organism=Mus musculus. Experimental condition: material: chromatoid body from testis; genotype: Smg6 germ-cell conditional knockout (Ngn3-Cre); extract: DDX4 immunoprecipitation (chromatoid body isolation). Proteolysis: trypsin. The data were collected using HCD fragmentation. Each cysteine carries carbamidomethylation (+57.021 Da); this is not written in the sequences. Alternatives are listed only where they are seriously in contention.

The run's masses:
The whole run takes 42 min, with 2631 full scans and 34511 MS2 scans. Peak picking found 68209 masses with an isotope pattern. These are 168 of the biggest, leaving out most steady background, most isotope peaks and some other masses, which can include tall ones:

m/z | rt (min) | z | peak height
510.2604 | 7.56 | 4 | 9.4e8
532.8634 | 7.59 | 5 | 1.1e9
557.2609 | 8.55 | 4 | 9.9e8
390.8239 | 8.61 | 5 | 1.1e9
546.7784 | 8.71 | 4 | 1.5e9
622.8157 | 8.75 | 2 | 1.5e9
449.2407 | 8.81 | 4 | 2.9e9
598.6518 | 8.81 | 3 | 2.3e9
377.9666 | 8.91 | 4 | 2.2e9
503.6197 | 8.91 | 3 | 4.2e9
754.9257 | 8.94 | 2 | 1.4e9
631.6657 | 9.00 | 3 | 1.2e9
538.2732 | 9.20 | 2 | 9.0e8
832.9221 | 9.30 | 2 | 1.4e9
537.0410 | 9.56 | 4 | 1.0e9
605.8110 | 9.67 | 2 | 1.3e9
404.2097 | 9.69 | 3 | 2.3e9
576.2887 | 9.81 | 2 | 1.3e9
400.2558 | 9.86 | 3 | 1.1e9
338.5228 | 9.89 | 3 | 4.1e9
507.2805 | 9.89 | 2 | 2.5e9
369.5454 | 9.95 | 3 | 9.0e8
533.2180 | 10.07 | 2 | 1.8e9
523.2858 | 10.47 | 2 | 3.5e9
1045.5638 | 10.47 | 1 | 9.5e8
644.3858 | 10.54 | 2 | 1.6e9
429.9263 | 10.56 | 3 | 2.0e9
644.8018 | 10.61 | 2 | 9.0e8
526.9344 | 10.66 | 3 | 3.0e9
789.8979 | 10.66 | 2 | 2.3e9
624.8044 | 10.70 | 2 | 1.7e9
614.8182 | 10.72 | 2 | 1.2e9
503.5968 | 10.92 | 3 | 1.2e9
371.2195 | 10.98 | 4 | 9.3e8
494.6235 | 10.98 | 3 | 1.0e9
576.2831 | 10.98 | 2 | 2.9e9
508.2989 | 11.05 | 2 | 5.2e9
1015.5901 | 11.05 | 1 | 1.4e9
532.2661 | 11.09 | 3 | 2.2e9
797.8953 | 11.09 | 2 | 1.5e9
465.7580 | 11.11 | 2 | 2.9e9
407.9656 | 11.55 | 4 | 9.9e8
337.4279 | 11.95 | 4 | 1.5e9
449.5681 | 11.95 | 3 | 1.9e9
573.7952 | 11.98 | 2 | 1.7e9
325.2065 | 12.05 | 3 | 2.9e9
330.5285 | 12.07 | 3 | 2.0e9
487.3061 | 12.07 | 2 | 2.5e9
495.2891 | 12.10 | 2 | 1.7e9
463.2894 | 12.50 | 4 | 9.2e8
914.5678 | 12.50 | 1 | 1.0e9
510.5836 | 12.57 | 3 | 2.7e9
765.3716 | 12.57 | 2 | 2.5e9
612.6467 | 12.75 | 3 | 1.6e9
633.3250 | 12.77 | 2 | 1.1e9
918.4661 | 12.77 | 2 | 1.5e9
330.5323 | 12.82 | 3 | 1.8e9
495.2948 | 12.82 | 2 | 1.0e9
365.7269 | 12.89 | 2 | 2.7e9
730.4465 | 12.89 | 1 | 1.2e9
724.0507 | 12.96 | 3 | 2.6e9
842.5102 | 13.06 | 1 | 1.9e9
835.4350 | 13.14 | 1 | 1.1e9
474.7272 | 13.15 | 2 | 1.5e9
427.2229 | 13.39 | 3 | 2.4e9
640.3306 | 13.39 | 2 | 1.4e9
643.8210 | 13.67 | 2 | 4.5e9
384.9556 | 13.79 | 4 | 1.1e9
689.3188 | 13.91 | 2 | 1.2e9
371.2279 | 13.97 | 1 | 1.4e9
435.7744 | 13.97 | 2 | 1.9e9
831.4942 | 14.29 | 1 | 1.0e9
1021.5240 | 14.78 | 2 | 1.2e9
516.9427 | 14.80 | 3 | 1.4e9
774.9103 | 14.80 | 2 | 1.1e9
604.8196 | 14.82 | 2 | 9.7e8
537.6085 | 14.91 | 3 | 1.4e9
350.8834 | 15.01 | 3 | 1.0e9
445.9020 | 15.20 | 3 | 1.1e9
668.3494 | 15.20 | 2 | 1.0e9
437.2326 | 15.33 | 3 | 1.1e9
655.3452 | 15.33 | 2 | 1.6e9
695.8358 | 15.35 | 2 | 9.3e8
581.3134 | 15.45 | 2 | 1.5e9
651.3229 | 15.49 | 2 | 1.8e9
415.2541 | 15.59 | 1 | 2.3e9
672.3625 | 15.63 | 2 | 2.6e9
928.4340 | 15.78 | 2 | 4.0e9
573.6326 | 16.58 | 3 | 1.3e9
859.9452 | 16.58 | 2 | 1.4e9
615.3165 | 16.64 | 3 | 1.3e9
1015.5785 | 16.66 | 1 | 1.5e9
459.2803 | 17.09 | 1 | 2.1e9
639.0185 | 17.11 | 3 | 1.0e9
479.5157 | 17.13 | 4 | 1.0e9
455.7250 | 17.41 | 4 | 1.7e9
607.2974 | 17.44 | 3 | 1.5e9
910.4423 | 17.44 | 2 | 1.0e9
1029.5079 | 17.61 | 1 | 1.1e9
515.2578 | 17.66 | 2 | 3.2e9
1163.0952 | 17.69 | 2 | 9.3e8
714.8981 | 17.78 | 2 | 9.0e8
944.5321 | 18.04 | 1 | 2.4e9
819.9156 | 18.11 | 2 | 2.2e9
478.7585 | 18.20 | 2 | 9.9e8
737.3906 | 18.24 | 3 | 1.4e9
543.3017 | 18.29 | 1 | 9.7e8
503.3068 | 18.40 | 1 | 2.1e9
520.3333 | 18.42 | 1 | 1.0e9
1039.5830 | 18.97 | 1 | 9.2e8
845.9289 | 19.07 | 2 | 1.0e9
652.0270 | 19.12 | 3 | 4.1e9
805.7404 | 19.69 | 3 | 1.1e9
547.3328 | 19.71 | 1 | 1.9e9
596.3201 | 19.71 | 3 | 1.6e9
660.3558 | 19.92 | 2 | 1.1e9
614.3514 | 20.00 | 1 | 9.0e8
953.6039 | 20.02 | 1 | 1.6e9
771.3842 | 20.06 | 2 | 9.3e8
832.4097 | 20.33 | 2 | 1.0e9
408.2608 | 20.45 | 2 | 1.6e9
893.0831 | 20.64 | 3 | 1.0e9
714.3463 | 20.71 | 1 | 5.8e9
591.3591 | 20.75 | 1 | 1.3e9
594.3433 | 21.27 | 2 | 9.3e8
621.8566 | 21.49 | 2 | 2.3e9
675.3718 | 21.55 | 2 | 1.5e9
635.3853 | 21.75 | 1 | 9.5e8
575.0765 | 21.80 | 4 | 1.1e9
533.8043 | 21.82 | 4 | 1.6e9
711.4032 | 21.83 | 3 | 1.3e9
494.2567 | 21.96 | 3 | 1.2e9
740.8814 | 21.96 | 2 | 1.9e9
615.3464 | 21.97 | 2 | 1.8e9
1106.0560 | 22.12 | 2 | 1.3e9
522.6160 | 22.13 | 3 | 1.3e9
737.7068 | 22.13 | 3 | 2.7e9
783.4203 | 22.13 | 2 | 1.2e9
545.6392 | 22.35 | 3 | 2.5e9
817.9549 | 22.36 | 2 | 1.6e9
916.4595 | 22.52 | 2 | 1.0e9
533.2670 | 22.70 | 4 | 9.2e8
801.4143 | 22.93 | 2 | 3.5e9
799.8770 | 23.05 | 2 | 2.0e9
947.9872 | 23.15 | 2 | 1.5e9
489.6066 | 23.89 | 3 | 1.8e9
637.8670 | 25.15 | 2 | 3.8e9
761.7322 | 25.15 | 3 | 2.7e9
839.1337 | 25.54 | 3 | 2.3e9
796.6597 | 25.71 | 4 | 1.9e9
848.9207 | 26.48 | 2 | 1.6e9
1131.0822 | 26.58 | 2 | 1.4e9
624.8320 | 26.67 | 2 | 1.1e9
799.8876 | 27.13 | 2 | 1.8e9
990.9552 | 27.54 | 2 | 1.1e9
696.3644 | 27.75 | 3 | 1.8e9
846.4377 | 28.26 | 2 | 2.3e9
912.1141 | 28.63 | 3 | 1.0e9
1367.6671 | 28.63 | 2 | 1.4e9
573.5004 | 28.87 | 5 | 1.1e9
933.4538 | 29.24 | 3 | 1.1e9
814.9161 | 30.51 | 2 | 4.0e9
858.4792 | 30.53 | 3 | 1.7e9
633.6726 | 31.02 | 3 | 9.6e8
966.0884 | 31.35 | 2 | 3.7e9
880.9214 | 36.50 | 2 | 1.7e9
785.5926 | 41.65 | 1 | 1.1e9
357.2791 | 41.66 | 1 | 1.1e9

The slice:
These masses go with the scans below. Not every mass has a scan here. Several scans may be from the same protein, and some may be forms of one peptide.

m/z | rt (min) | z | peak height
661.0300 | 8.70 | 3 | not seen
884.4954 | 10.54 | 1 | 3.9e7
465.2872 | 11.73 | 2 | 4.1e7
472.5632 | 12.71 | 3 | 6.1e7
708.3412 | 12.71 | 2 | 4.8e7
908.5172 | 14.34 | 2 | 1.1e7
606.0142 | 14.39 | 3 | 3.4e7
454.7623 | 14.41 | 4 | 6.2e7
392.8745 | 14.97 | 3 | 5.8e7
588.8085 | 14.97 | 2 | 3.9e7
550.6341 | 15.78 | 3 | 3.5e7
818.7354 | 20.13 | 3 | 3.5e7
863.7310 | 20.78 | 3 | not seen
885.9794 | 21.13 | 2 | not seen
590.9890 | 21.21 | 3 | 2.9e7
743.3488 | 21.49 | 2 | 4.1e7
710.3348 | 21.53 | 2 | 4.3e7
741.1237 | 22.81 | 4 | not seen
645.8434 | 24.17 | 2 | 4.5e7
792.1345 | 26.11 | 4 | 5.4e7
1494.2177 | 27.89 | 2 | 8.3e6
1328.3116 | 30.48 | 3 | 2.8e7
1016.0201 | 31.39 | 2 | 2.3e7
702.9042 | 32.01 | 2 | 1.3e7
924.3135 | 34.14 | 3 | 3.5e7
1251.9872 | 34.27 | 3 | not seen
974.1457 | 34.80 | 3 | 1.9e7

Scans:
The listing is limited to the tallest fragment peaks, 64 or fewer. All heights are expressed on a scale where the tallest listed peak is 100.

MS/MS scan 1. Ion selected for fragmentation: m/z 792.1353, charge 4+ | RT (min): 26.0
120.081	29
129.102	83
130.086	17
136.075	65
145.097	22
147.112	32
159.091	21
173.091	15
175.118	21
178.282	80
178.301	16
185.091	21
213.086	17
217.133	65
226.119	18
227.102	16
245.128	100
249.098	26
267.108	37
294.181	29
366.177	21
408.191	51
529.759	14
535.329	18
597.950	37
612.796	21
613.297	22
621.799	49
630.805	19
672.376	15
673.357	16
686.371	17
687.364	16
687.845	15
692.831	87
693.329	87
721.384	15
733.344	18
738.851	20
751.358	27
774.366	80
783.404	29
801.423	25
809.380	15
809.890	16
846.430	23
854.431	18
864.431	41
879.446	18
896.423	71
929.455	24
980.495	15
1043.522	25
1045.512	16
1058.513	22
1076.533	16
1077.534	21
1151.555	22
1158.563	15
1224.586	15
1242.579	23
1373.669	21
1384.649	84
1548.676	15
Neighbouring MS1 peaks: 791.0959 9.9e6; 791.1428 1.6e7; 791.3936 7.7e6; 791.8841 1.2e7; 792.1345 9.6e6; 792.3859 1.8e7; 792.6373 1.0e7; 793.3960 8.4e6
Interpreted peaks: 120.081 -> imm. F, 129.102 -> y1-H2O, 130.086 -> y1-NH3, 136.075 -> imm. Y, 147.112 -> y1, 185.091 -> internal PS, 213.086 -> internal PD, 217.133 -> internal PF-CO, 227.102 -> internal PE, 245.128 -> internal PF, 249.098 -> b2-H2O, 267.108 -> b2, 294.181 -> y2, 366.177 -> b3, 408.191 -> internal PFY, 529.759 -> b9-H2O(2+), 535.329 -> y5, 597.950 -> y15(3+), 621.799 -> b11-H2O(2+), 630.805 -> b11(2+), 672.376 -> y6, 692.831 -> y12(2+), 693.329 -> y12(2+) iso1, 733.344 -> b6-H2O, 751.358 -> b6, 774.366 -> y13(2+), 783.404 -> y7-H2O, 801.423 -> y7, 846.430 -> b7-H2O, 864.431 -> b7, 896.423 -> y15(2+), 1043.522 -> y9, 1058.513 -> b9-H2O, 1076.533 -> b9, 1077.534 -> b9 iso1, 1158.563 -> y10, 1242.579 -> b11-H2O, 1373.669 -> b12, 1384.649 -> y12
Ranking:
  EHVTFHLPDPSIPFYPEDNQEHAGIFK picked at isotope +1 [firm]

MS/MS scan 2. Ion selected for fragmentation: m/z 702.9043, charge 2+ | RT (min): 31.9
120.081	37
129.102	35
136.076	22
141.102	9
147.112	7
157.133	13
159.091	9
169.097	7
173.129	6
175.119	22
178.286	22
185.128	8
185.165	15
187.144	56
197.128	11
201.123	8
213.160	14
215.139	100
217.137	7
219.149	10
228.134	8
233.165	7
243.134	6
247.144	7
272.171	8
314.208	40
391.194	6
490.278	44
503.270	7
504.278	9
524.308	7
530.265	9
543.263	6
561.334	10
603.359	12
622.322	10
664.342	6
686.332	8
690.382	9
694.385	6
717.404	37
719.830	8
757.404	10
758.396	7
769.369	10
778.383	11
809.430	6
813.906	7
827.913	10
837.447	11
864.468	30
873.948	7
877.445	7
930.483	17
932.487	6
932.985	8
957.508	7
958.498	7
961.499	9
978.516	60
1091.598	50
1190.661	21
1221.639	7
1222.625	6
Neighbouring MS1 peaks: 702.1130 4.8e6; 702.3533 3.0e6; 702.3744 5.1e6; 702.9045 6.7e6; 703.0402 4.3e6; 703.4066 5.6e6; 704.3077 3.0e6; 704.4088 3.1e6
Interpreted peaks: 120.081 -> imm. F, 175.119 -> y1, 185.165 -> internal LV-CO, 187.144 -> a2, 197.128 -> b2-H2O, 213.160 -> internal LV, 215.139 -> b2, 228.134 -> internal LN, 314.208 -> b3, 490.278 -> y4, 524.308 -> b5-NH3, 603.359 -> y5, 694.385 -> precursor-NH3(2+), 717.404 -> y6, 864.468 -> y7, 978.516 -> y8, 1091.598 -> y9, 1190.661 -> y10
Ranking:
  TLVLNFNLPFAR [firm]

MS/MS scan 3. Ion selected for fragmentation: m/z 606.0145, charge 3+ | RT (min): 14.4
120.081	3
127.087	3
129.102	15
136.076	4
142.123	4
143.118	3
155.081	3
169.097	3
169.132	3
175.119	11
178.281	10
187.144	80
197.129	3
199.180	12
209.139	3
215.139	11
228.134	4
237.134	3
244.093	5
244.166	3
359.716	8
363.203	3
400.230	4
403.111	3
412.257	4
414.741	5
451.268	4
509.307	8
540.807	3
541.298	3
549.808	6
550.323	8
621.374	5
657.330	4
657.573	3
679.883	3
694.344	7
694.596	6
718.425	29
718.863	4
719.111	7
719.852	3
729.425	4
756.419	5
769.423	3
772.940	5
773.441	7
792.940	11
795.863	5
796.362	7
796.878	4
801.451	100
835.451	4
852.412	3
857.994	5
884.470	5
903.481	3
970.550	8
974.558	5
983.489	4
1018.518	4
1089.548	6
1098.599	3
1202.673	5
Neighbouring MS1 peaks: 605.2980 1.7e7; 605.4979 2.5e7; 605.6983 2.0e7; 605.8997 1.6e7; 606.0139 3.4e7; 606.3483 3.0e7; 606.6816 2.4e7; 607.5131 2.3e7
Interpreted peaks: 136.076 -> imm. Y, 169.097 -> internal PA, 175.119 -> y1, 187.144 -> a2, 197.129 -> b2-H2O, 215.139 -> b2, 244.166 -> a3, 359.716 -> y6(2+), 400.230 -> internal GSVR, 451.268 -> y3, 540.807 -> b10-H2O(2+), 541.298 -> b10-NH3(2+), 549.808 -> b10(2+), 621.374 -> y5, 718.425 -> y6, 729.425 -> y12(2+), 772.940 -> y13(2+), 773.441 -> y13(2+) iso1, 792.940 -> y14-NH3(2+), 801.451 -> y14(2+), 857.994 -> y15(2+), 970.550 -> b9, 1098.599 -> b10, 1202.673 -> y10
Ranking:
  TIGSVRPMKQPAVYIR [firm]

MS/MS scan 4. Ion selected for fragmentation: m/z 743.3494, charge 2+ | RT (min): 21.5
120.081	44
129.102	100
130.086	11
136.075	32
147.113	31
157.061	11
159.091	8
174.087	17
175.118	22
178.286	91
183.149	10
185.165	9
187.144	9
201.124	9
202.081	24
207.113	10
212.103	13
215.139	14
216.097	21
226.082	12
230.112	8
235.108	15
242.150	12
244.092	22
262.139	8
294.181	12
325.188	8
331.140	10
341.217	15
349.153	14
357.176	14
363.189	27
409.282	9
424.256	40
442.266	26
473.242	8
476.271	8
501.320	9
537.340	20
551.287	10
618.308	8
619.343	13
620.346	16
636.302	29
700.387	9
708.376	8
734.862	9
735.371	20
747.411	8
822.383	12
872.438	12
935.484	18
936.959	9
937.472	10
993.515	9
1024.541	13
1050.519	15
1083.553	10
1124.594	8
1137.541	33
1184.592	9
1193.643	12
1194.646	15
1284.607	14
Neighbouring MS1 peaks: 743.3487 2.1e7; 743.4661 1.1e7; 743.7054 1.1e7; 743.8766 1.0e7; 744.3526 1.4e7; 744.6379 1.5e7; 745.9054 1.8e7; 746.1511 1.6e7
Interpreted peaks: 120.081 -> imm. F, 129.102 -> y1-H2O, 130.086 -> y1-NH3, 147.113 -> y1, 174.087 -> a2, 202.081 -> b2, 331.140 -> b3-H2O, 349.153 -> b3, 363.189 -> y3, 476.271 -> y4, 636.302 -> y5, 735.371 -> y6, 935.484 -> y8, 1050.519 -> y9, 1137.541 -> y10, 1284.607 -> y11
Ranking:
  NSFSDSLVCISEK [firm]

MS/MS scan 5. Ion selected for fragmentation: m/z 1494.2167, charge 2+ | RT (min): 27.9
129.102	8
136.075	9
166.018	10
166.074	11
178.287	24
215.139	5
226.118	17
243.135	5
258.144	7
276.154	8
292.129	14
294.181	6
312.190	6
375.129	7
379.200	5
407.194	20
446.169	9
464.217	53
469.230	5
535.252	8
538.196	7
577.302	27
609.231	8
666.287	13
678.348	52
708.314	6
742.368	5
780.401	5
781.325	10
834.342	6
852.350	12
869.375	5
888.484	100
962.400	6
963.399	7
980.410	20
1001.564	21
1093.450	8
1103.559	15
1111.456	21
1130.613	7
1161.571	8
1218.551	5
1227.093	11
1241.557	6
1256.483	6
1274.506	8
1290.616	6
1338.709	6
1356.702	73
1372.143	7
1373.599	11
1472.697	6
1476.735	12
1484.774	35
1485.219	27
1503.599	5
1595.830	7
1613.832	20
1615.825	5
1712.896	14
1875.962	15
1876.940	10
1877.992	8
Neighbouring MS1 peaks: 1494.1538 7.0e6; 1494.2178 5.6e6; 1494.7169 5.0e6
Interpreted peaks: 129.102 -> y1-H2O, 136.075 -> imm. Y, 215.139 -> internal IT, 226.118 -> b3-H2O, 243.135 -> internal EL, 258.144 -> y2-H2O, 276.154 -> y2, 292.129 -> internal YQ, 294.181 -> internal PIT-H2O, 312.190 -> internal PIT, 375.129 -> internal QMD, 407.194 -> b4, 446.169 -> internal QMDA, 464.217 -> y4, 469.230 -> internal PEEL, 535.252 -> b5, 538.196 -> internal YQMD, 577.302 -> y5, 666.287 -> b6, 678.348 -> y6, 781.325 -> b7, 834.342 -> b8-H2O, 852.350 -> b8, 888.484 -> y8, 962.400 -> b9-H2O, 963.399 -> b9-NH3, 980.410 -> b9, 1001.564 -> y9, 1093.450 -> b10-H2O, 1103.559 -> y19(2+), 1111.456 -> b10, 1130.613 -> y10, 1256.483 -> b11-H2O, 1274.506 -> b11, 1290.616 -> b23(2+), 1338.709 -> y12-H2O, 1356.702 -> y12, 1372.143 -> y23(2+), 1373.599 -> b12, 1484.774 -> y13, 1485.219 -> precursor-NH3(2+), 1595.830 -> y14-H2O, 1613.832 -> y14, 1712.896 -> y15, 1875.962 -> y16
Ranking:
  GSVYQMDAQMYVEKPEELPITLGMEK picked at isotope +1 [firm]

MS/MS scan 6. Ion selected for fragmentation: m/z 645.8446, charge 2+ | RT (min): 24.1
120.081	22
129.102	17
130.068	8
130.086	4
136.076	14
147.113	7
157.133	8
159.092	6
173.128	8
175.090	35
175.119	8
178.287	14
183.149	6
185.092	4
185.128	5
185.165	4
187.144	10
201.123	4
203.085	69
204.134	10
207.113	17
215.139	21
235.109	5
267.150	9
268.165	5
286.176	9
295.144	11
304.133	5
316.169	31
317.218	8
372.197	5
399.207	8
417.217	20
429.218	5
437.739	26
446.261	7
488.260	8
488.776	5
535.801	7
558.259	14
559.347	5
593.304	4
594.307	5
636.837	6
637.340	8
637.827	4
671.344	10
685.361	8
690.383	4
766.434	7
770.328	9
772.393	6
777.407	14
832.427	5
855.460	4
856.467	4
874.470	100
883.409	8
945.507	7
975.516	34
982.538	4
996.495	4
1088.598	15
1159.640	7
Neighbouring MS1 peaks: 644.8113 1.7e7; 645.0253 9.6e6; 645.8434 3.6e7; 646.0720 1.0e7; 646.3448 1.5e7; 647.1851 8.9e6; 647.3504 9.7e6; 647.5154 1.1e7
Interpreted peaks: 129.102 -> y1-H2O, 130.086 -> y1-NH3, 147.113 -> y1, 157.133 -> internal AL-CO, 175.090 -> a2, 185.092 -> internal PS, 185.128 -> internal AL, 187.144 -> internal LT-CO, 203.085 -> b2, 204.134 -> y2, 215.139 -> internal LT, 268.165 -> internal ALT-H2O, 286.176 -> internal ALT, 316.169 -> b3, 317.218 -> y3, 399.207 -> b4-H2O, 417.217 -> b4, 429.218 -> internal PSML, 437.739 -> y8(2+), 446.261 -> y4, 488.260 -> y9(2+), 535.801 -> y10-H2O(2+), 558.259 -> internal PSMLE, 559.347 -> y5, 636.837 -> precursor-H2O(2+), 637.340 -> precursor-H2O(2+) iso1, 671.344 -> internal PSMLEI, 690.383 -> y6, 856.467 -> y8-H2O, 874.470 -> y8, 975.516 -> y9, 1088.598 -> y10, 1159.640 -> y11
Ranking:
  MALTPSMLEIGK [firm]

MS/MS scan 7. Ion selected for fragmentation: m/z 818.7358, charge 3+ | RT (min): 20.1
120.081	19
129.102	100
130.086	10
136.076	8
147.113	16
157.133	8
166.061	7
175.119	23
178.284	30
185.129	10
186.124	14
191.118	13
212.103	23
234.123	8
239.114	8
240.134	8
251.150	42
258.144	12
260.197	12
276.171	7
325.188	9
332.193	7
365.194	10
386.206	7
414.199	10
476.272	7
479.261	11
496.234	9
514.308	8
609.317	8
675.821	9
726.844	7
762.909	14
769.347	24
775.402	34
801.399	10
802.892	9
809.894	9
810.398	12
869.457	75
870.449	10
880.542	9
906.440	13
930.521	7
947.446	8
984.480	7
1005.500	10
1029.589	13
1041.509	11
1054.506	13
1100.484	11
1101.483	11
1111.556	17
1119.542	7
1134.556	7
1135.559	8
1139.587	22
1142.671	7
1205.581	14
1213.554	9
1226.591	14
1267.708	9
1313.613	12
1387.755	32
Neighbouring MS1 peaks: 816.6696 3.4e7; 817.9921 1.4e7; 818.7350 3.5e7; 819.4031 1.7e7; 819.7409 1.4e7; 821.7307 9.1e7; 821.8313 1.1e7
Interpreted peaks: 120.081 -> imm. F, 129.102 -> y1-H2O, 130.086 -> y1-NH3, 147.113 -> y1, 191.118 -> a2, 260.197 -> y2, 476.272 -> y4, 775.402 -> y7, 801.399 -> y15-NH3(2+), 906.440 -> y8, 1005.500 -> y9, 1054.506 -> y20(2+), 1134.556 -> y10, 1135.559 -> y10 iso1, 1205.581 -> y11
Ranking:
  AFKTDSEGDIGKAEVMPAMSELK [good]

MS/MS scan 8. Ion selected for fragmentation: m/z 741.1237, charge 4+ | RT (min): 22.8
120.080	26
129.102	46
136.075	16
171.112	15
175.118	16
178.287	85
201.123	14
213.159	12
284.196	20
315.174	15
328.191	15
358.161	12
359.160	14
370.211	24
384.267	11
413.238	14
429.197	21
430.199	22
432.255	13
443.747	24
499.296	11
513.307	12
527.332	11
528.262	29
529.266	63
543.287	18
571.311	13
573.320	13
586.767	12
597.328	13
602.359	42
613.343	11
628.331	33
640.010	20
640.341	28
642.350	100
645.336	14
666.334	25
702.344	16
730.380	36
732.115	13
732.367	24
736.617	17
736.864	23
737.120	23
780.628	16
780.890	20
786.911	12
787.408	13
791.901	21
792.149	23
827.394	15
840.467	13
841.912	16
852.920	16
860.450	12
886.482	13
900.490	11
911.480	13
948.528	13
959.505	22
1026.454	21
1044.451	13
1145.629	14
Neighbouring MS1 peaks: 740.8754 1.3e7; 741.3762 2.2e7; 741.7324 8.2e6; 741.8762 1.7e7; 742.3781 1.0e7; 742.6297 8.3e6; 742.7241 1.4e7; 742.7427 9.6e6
Interpreted peaks: 120.080 -> imm. F, 175.118 -> y1, 370.211 -> y7(2+), 432.255 -> y4, 443.747 -> y8(2+), 527.332 -> y5-H2O, 602.359 -> y6, 640.010 -> y17(3+), 640.341 -> y17(3+) iso1, 666.334 -> y12(2+), 730.380 -> y13(2+), 736.617 -> precursor-H2O(4+), 736.864 -> precursor-NH3(4+), 737.120 -> precursor-NH3(4+) iso1, 786.911 -> y14(2+), 787.408 -> y14(2+) iso1, 860.450 -> y15(2+), 886.482 -> y8, 959.505 -> y17(2+), 1026.454 -> b9-H2O, 1044.451 -> b9
Ranking:
  EFSEHIDSVPTFLKSDKDFHGIGSIR [good]

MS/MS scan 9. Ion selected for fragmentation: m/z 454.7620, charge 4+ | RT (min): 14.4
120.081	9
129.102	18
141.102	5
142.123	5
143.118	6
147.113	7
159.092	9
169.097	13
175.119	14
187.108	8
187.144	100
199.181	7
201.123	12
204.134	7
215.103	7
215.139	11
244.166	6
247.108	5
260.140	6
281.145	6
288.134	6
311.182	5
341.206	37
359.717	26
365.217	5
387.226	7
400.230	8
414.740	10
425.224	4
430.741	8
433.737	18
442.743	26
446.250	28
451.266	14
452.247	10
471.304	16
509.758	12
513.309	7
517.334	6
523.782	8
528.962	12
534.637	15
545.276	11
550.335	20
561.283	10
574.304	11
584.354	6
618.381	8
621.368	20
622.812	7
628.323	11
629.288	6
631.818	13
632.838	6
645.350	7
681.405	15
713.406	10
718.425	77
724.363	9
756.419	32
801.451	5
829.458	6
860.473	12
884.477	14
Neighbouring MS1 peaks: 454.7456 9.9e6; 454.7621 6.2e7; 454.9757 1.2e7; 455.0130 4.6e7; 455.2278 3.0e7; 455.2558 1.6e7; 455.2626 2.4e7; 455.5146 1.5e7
Same neutral mass as scan 3, at another charge and at about the same time. Recurring here: scan 3's b2, y1, y3, y5, y6, y6(2+) and y14(2+).
Interpreted peaks: 141.102 -> internal PA-CO, 169.097 -> internal PA, 175.119 -> y1, 187.108 -> internal SV, 187.144 -> a2, 215.139 -> b2, 244.166 -> a3, 359.717 -> y6(2+), 400.230 -> internal GSVR, 451.266 -> y3, 534.637 -> y14(3+), 550.335 -> y4, 621.368 -> y5, 718.425 -> y6, 801.451 -> y14(2+), 829.458 -> y7-NH3
Ranking:
  TIGSVRPMKQPAVYIR [good]

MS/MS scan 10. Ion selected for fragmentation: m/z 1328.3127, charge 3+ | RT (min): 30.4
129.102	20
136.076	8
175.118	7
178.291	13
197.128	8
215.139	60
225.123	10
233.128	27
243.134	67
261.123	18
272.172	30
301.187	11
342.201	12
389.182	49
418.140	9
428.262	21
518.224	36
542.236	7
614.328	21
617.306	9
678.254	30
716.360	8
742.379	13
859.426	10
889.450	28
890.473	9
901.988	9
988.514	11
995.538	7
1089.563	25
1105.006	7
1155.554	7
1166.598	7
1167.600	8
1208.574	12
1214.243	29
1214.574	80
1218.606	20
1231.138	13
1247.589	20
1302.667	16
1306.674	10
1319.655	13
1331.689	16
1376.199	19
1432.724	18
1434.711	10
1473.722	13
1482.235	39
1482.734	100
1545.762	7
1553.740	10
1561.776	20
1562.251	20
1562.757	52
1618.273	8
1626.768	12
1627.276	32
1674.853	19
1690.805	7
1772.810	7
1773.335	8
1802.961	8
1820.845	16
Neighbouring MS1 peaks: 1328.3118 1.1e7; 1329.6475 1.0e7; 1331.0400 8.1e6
Interpreted peaks: 136.076 -> imm. Y, 175.118 -> y1, 197.128 -> internal VP, 215.139 -> a2, 225.123 -> b2-H2O, 233.128 -> internal PY-CO, 243.134 -> b2, 261.123 -> internal PY, 272.172 -> y2, 342.201 -> b3, 389.182 -> internal PYQ, 418.140 -> internal QEC, 428.262 -> y4, 518.224 -> internal PYQE, 614.328 -> y6, 678.254 -> internal PYQEC, 742.379 -> y7, 859.426 -> b7, 889.450 -> y8, 901.988 -> y16(2+), 988.514 -> y9, 1089.563 -> y10, 1166.598 -> y22(2+), 1214.243 -> y34(3+), 1214.574 -> y34(3+) iso1, 1218.606 -> y11, 1302.667 -> y26(2+), 1331.689 -> y12, 1376.199 -> y27(2+), 1432.724 -> y13, 1473.722 -> y29-NH3(2+), 1482.235 -> y29(2+), 1482.734 -> y29(2+) iso1, 1553.740 -> y30-NH3(2+), 1561.776 -> y14, 1562.251 -> y30(2+), 1562.757 -> y30(2+) iso1, 1618.273 -> y31-NH3(2+), 1626.768 -> y31(2+), 1627.276 -> y31(2+) iso1, 1674.853 -> y15, 1690.805 -> y32(2+), 1802.961 -> y16, 1820.845 -> y34(2+)
Ranking:
  EIVPYQECPDFGSGAGQSASVKLETLETVFQGEGVPR picked at isotope +1 [firm]

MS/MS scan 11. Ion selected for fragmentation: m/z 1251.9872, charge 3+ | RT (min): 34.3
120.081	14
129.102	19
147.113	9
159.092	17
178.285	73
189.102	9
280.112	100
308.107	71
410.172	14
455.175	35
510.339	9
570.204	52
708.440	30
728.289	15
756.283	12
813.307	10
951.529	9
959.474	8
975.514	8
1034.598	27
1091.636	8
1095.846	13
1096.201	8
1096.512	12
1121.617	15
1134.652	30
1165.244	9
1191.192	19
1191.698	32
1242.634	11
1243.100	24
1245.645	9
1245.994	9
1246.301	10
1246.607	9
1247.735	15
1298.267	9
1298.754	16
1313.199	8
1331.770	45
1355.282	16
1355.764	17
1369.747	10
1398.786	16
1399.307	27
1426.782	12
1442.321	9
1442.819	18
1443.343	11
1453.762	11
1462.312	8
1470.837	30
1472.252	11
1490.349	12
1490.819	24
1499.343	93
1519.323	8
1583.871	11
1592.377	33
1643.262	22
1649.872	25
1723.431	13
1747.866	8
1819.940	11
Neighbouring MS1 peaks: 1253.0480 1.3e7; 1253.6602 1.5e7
Interpreted peaks: 120.081 -> imm. F, 129.102 -> y1-H2O, 147.113 -> y1, 159.092 -> imm. W, 280.112 -> a2, 308.107 -> b2, 410.172 -> internal FFD, 455.175 -> b3, 510.339 -> y4, 570.204 -> b4, 708.440 -> y6, 728.289 -> a5, 756.283 -> b5, 813.307 -> b6, 951.529 -> y8, 1034.598 -> y18(2+), 1121.617 -> y10, 1134.652 -> y20(2+), 1191.192 -> y21(2+), 1191.698 -> y21(2+) iso1, 1245.645 -> precursor-H2O(3+), 1245.994 -> precursor-NH3(3+), 1247.735 -> y22(2+), 1298.267 -> y23(2+), 1331.770 -> y12, 1355.282 -> y24(2+), 1398.786 -> y25(2+), 1442.321 -> y26(2+), 1442.819 -> y13-H2O, 1462.312 -> y27-NH3(2+), 1470.837 -> y27(2+), 1490.349 -> y28-H2O(2+), 1490.819 -> y28-NH3(2+), 1499.343 -> y28(2+), 1583.871 -> y29-NH3(2+), 1592.377 -> y29(2+), 1649.872 -> y30(2+), 1723.431 -> y31(2+)
Ranking:
  CFFDWGGSSNTILSIRPIQLEPLGINEPTHLLK picked at isotope +1 [firm]

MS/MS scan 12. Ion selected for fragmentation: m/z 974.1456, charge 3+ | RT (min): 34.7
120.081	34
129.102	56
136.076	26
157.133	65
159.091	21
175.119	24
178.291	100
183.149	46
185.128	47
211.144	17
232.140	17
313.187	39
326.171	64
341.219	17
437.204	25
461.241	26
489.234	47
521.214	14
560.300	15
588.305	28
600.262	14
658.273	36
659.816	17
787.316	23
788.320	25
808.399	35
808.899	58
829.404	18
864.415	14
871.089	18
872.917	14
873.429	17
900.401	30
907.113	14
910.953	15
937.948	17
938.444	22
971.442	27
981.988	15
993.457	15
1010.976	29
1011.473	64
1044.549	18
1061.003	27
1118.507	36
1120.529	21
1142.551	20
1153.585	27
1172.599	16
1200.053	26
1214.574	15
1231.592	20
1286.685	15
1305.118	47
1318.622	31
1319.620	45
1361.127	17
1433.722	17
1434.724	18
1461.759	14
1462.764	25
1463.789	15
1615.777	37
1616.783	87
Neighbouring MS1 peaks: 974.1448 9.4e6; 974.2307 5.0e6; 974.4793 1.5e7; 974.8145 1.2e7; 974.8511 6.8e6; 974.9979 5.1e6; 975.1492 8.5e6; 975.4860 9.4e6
Interpreted peaks: 120.081 -> imm. F, 136.076 -> imm. Y, 157.133 -> a2, 175.119 -> y1, 185.128 -> b2, 232.140 -> y2, 313.187 -> b3, 326.171 -> internal PID, 461.241 -> internal FALE, 489.234 -> internal PIDY, 521.214 -> y4, 588.305 -> internal PIDYV, 658.273 -> y5, 659.816 -> y11(2+), 787.316 -> y6, 808.399 -> y14(2+), 808.899 -> y14(2+) iso1, 864.415 -> y15-NH3(2+), 872.917 -> y15(2+), 900.401 -> y7, 971.442 -> y8, 1010.976 -> y17(2+), 1011.473 -> y17(2+) iso1, 1118.507 -> y9, 1214.574 -> y10-NH3, 1231.592 -> y10, 1318.622 -> y11, 1319.620 -> y11 iso1, 1615.777 -> y14
Ranking:
  ALQPIDYVFEEPSISLFALEHCEGR [firm]

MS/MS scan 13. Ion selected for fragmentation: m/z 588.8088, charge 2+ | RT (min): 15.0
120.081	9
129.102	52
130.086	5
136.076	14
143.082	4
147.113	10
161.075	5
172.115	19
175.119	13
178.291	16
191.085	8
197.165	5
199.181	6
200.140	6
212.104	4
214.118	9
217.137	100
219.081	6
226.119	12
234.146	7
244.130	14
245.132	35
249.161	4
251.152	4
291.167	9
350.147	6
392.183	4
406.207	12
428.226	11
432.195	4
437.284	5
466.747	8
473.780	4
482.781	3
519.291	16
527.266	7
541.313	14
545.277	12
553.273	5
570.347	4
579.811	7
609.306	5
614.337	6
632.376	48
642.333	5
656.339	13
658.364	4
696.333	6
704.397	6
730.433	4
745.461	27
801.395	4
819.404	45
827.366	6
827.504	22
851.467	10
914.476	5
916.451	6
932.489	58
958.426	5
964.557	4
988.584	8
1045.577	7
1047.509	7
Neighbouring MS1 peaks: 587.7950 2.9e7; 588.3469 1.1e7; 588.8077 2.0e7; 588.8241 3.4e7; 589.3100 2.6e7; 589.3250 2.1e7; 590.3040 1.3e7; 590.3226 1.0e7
Interpreted peaks: 129.102 -> y1-H2O, 130.086 -> y1-NH3, 136.076 -> imm. Y, 147.113 -> y1, 217.137 -> a2, 234.146 -> y2, 245.132 -> b2, 251.152 -> internal LH, 291.167 -> y3, 392.183 -> internal IYD, 428.226 -> y4, 466.747 -> y8(2+), 541.313 -> y5, 656.339 -> y6, 801.395 -> y7-H2O, 819.404 -> y7, 914.476 -> y8-H2O, 932.489 -> y8, 1045.577 -> y9
Ranking:
  MIIYDLHGSK [firm]
Apparently also in the isolation window: GMDKILLSSGR (2+, m/z 588.82): 175.119 -> y1, 406.207 -> y4, 432.195 -> b4, 519.291 -> y5, 545.277 -> b5, 632.376 -> y6, 658.364 -> b6, 745.461 -> y7, 988.584 -> y9

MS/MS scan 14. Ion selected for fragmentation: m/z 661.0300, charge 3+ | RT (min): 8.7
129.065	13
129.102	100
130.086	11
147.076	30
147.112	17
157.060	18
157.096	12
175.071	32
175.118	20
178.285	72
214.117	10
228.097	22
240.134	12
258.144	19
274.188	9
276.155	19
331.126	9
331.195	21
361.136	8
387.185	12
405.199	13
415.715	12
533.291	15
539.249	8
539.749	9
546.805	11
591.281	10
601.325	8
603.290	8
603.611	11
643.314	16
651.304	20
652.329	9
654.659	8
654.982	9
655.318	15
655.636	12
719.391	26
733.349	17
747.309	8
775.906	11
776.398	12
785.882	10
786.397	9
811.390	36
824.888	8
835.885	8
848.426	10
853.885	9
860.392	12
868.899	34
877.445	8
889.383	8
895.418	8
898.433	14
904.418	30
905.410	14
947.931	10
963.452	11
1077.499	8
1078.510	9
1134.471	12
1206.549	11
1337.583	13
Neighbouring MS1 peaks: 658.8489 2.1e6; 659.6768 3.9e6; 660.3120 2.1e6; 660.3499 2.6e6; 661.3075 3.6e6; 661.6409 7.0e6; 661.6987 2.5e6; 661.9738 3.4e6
Interpreted peaks: 175.118 -> y1, 274.188 -> y2, 877.445 -> y15(2+)
Ranking:
  KVGPKPELTEDQKQEVR [tentative]

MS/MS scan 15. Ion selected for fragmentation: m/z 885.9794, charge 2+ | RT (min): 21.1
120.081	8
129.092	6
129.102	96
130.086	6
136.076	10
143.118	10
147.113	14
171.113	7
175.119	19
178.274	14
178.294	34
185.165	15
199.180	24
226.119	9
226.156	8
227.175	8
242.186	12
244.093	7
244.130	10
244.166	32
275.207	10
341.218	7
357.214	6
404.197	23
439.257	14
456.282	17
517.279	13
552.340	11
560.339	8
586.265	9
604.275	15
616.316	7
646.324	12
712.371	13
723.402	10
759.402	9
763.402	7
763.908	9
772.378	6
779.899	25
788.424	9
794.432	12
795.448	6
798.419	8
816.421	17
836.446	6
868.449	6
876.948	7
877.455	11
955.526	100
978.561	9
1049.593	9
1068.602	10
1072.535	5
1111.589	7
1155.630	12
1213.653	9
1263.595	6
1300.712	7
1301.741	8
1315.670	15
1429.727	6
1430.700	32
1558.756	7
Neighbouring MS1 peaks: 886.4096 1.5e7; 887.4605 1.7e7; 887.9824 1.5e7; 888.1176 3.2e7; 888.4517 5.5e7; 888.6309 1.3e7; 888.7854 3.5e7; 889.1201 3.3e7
Interpreted peaks: 129.102 -> y1-H2O, 130.086 -> y1-NH3, 147.113 -> y1, 185.165 -> a2, 226.156 -> y2-H2O, 242.186 -> internal LK, 244.130 -> internal KD, 244.166 -> y2, 357.214 -> internal LKD, 404.197 -> y3, 439.257 -> b4-NH3, 456.282 -> b4, 517.279 -> y4, 552.340 -> internal PVIEL, 616.316 -> b5, 646.324 -> y5, 712.371 -> internal PVIELC, 759.402 -> y6, 779.899 -> y13(2+), 798.419 -> b7-H2O, 816.421 -> b7, 836.446 -> y14(2+), 877.455 -> precursor-NH3(2+), 955.526 -> y8, 1068.602 -> y9, 1155.630 -> y10, 1315.670 -> y11, 1430.700 -> y12
Ranking:
  VLKDCSIPVIELCPK [firm]

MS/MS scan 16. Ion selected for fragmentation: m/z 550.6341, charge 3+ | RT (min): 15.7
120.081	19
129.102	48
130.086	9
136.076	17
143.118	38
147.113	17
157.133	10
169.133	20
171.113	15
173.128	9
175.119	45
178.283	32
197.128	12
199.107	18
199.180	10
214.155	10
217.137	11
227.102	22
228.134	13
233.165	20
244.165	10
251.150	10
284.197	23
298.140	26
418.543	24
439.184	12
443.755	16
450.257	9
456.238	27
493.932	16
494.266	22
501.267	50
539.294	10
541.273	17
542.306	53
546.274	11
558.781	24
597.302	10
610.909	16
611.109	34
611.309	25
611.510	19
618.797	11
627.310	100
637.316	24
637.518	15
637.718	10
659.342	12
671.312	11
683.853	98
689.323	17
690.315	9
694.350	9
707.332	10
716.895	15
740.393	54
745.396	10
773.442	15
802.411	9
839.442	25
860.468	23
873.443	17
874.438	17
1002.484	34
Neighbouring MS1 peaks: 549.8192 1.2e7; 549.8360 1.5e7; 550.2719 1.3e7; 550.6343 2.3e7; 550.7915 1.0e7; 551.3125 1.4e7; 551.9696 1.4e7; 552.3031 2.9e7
Interpreted peaks: 120.081 -> imm. F, 143.118 -> a2, 171.113 -> b2, 175.119 -> y1, 284.197 -> b3, 443.755 -> y7(2+), 456.238 -> y11(3+), 493.932 -> y12(3+), 494.266 -> y12(3+) iso1, 501.267 -> y8(2+), 546.274 -> y4, 558.781 -> y9(2+), 618.797 -> y10-NH3(2+), 627.310 -> y10(2+), 683.853 -> y11(2+), 740.393 -> y12(2+)
Ranking:
  GLILHDDRLASHFR [firm]

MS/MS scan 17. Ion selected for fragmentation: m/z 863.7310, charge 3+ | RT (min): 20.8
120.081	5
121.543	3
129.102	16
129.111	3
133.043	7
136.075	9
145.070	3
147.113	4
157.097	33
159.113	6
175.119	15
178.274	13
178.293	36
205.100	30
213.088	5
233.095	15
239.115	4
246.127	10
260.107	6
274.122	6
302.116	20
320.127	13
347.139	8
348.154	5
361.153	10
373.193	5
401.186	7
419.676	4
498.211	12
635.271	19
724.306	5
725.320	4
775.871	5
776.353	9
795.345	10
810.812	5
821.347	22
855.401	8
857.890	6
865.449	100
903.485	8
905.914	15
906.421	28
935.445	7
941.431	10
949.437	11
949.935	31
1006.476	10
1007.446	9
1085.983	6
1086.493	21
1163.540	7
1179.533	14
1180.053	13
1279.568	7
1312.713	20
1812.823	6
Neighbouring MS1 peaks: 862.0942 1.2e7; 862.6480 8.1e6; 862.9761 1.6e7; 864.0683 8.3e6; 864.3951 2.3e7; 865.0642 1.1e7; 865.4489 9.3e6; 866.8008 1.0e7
Interpreted peaks: 133.043 -> imm. C(cam), 136.075 -> imm. Y, 175.119 -> y1, 205.100 -> a2, 233.095 -> b2, 302.116 -> b3-H2O, 320.127 -> b3, 347.139 -> internal SVC, 348.154 -> internal SPY, 361.153 -> internal CIS, 373.193 -> internal VCI, 401.186 -> b4-H2O, 498.211 -> y3, 635.271 -> y4, 775.871 -> y12(2+), 821.347 -> y5, 905.914 -> y14(2+), 906.421 -> y14(2+) iso1, 949.437 -> y15(2+), 1085.983 -> y17(2+), 1163.540 -> y8
Ranking:
  TMSVCISPYSGKDTQIWHYCR [firm]

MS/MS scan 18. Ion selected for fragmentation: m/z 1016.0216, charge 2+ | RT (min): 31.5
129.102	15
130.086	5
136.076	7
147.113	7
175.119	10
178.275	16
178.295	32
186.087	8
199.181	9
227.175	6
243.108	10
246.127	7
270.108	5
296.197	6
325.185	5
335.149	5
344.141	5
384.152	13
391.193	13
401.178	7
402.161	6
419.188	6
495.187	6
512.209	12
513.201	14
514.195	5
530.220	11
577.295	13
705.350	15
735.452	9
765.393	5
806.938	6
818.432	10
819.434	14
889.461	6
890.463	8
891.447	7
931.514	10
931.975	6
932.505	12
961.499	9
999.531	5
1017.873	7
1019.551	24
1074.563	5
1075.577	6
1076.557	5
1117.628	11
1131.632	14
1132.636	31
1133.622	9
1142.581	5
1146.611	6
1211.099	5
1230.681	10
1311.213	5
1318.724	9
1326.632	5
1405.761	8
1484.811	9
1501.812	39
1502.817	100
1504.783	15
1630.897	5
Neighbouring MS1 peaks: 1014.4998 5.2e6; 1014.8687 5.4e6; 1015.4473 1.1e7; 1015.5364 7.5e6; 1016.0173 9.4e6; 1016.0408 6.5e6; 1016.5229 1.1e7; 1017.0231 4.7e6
Interpreted peaks: 175.119 -> y1, 270.108 -> b3-H2O, 384.152 -> b4-H2O, 391.193 -> y3, 401.178 -> internal SANQ, 402.161 -> b4, 512.209 -> b5-H2O, 513.201 -> b5-NH3, 530.220 -> b5, 577.295 -> y5, 705.350 -> y6, 806.938 -> y15-NH3(2+), 818.432 -> y7, 931.514 -> y8, 1131.632 -> y10, 1230.681 -> y11, 1484.811 -> y14-NH3, 1501.812 -> y14
Ranking:
  ESANQPSSVLSLLQSVSER [firm]

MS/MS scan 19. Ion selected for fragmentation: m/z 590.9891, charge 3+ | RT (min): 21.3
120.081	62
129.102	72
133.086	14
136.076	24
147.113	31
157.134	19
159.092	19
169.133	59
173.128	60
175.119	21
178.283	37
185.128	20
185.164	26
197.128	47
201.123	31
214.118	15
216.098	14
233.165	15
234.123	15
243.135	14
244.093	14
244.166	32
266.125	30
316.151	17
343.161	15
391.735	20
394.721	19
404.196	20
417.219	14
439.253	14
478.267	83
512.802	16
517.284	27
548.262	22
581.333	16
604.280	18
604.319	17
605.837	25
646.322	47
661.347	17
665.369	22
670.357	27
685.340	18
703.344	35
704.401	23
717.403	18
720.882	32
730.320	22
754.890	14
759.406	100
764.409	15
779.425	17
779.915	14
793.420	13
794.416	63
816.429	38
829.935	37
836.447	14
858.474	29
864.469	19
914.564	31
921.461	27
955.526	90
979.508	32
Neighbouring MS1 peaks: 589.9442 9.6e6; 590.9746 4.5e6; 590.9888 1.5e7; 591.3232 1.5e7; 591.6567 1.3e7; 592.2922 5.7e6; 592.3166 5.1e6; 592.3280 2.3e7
Same neutral mass as scan 15, at another charge and at about the same time. Shared peaks include that scan's y1, y2, y3, y4, y5, y6, y8 and y14(2+).
Interpreted peaks: 129.102 -> y1-H2O, 147.113 -> y1, 185.164 -> a2, 244.166 -> y2, 404.196 -> y3, 439.253 -> b4-NH3, 478.267 -> y8(2+), 517.284 -> y4, 646.322 -> y5, 685.340 -> b6-H2O, 703.344 -> b6, 759.406 -> y6, 816.429 -> b7, 836.447 -> y14(2+), 858.474 -> y7, 955.526 -> y8
Ranking:
  VLKDCSIPVIELCPK [firm]
Apparently also in the isolation window: RMSPEEFTEIMNQR (3+, m/z 589.94): 175.119 -> y1, 417.219 -> y3, 548.262 -> y4, 661.347 -> y5, 730.320 -> b6

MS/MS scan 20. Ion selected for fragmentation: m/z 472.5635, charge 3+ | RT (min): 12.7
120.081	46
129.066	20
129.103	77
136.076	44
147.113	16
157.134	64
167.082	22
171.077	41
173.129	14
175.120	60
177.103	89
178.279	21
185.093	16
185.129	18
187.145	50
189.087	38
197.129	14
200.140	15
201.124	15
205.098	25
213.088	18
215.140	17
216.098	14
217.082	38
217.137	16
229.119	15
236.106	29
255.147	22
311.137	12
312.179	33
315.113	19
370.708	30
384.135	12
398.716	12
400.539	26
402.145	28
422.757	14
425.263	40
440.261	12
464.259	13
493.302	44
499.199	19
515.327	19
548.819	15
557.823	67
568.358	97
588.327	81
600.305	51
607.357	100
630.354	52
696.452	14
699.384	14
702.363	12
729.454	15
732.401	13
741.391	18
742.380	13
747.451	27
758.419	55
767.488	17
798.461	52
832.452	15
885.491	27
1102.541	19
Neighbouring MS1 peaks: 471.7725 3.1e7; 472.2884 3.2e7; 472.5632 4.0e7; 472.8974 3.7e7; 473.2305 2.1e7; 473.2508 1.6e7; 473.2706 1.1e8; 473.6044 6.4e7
Interpreted peaks: 136.076 -> imm. Y, 175.120 -> y1, 189.087 -> a2, 217.082 -> b2, 312.179 -> y2, 315.113 -> internal PGC, 400.539 -> y10(3+), 402.145 -> internal PGCS, 425.263 -> y3, 499.199 -> internal PGCSP, 588.327 -> y4, 600.305 -> y10(2+), 798.461 -> y6, 885.491 -> y7, 1102.541 -> y9
Ranking:
  TDPGCSPIYIHR [firm]

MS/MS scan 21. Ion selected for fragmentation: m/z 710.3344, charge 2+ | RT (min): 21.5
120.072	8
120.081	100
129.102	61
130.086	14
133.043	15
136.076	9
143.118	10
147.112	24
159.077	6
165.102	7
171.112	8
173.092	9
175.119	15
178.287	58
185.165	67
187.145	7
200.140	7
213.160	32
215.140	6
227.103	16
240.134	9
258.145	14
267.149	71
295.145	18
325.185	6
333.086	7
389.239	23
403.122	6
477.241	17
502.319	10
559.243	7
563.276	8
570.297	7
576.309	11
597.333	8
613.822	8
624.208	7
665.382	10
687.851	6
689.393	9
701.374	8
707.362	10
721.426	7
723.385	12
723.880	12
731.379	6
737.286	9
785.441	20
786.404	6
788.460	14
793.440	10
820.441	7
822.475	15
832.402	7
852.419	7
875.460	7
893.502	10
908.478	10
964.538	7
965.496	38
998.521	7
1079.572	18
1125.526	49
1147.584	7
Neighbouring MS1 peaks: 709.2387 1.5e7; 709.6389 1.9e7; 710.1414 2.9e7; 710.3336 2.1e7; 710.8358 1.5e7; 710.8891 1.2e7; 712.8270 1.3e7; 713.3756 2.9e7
Interpreted peaks: 120.081 -> imm. F, 129.102 -> y1-H2O, 130.086 -> y1-NH3, 133.043 -> imm. C(cam), 136.076 -> imm. Y, 147.112 -> y1, 258.145 -> y2-H2O, 267.149 -> a2, 295.145 -> b2, 333.086 -> internal CGD, 389.239 -> y3, 502.319 -> y4, 563.276 -> y9(2+), 665.382 -> y5, 793.440 -> y6, 908.478 -> y7, 965.496 -> y8, 1125.526 -> y9
Ranking:
  FFCGDQYILEK [firm]

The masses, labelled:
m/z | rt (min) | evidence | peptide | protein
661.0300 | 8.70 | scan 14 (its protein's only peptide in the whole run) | KVGPKPELTEDQKQEVR (uncertain) | Cetn1, if the peptide is right (rests on one peptide)
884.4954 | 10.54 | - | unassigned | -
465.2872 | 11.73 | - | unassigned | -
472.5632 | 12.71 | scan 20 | TDPGCSPIYIHR | Crybg3
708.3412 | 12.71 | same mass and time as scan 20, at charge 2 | TDPGCSPIYIHR | Crybg3
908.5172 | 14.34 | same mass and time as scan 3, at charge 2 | TIGSVRPMKQPAVYIR | Crybg3
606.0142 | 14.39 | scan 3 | TIGSVRPMKQPAVYIR | Crybg3
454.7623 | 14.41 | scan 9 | TIGSVRPMKQPAVYIR | Crybg3
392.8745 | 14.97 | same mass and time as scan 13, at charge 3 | MIIYDLHGSK | Crybg3
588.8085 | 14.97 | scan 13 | MIIYDLHGSK | Crybg3
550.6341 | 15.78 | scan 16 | GLILHDDRLASHFR | Crybg3
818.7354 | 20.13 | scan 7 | AFKTDSEGDIGKAEVMPAMSELK | Crybg3
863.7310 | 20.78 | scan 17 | TMSVCISPYSGKDTQIWHYCR | Crybg3
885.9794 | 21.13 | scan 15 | VLKDCSIPVIELCPK | Crybg3
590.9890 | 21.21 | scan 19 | VLKDCSIPVIELCPK | Crybg3
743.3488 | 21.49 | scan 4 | NSFSDSLVCISEK | Crybg3
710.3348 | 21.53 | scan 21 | FFCGDQYILEK | Crybg3
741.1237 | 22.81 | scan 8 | EFSEHIDSVPTFLKSDKDFHGIGSIR | Crybg3
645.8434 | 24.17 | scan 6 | MALTPSMLEIGK | Crybg3
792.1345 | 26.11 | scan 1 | EHVTFHLPDPSIPFYPEDNQEHAGIFK picked at isotope +1 | Crybg3
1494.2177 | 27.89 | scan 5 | GSVYQMDAQMYVEKPEELPITLGMEK picked at isotope +1 | Crybg3
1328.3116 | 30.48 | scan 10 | EIVPYQECPDFGSGAGQSASVKLETLETVFQGEGVPR picked at isotope +1 | Crybg3
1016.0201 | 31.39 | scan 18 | ESANQPSSVLSLLQSVSER | Crybg3
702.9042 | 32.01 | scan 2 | TLVLNFNLPFAR | Crybg3
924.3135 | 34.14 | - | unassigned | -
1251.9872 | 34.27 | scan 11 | CFFDWGGSSNTILSIRPIQLEPLGINEPTHLLK picked at isotope +1 | Crybg3
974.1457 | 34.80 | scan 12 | ALQPIDYVFEEPSISLFALEHCEGR | Crybg3

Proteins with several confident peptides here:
- Scans 1, 2, 3, 4, 5, 6, 7, 8, 9, 10, 11, 12, 13, 15, 16, 17, 18, 19, 20 and 21: 18 peptides of Beta-gamma crystallin domain containing 3 (Crybg3, A0A338P6N4). These scans cover residues 1379-1415, 1453-1464, 1475-1487, 1518-1529, 1576-1624, 1900-1913, 2098-2116, 2149-2175, 2277-2286, 2362-2388, 2475-2500, 2604-2614, 2619-2651, 2723-2747, 2808-2823 and 2844-2864 of its 2952 residues.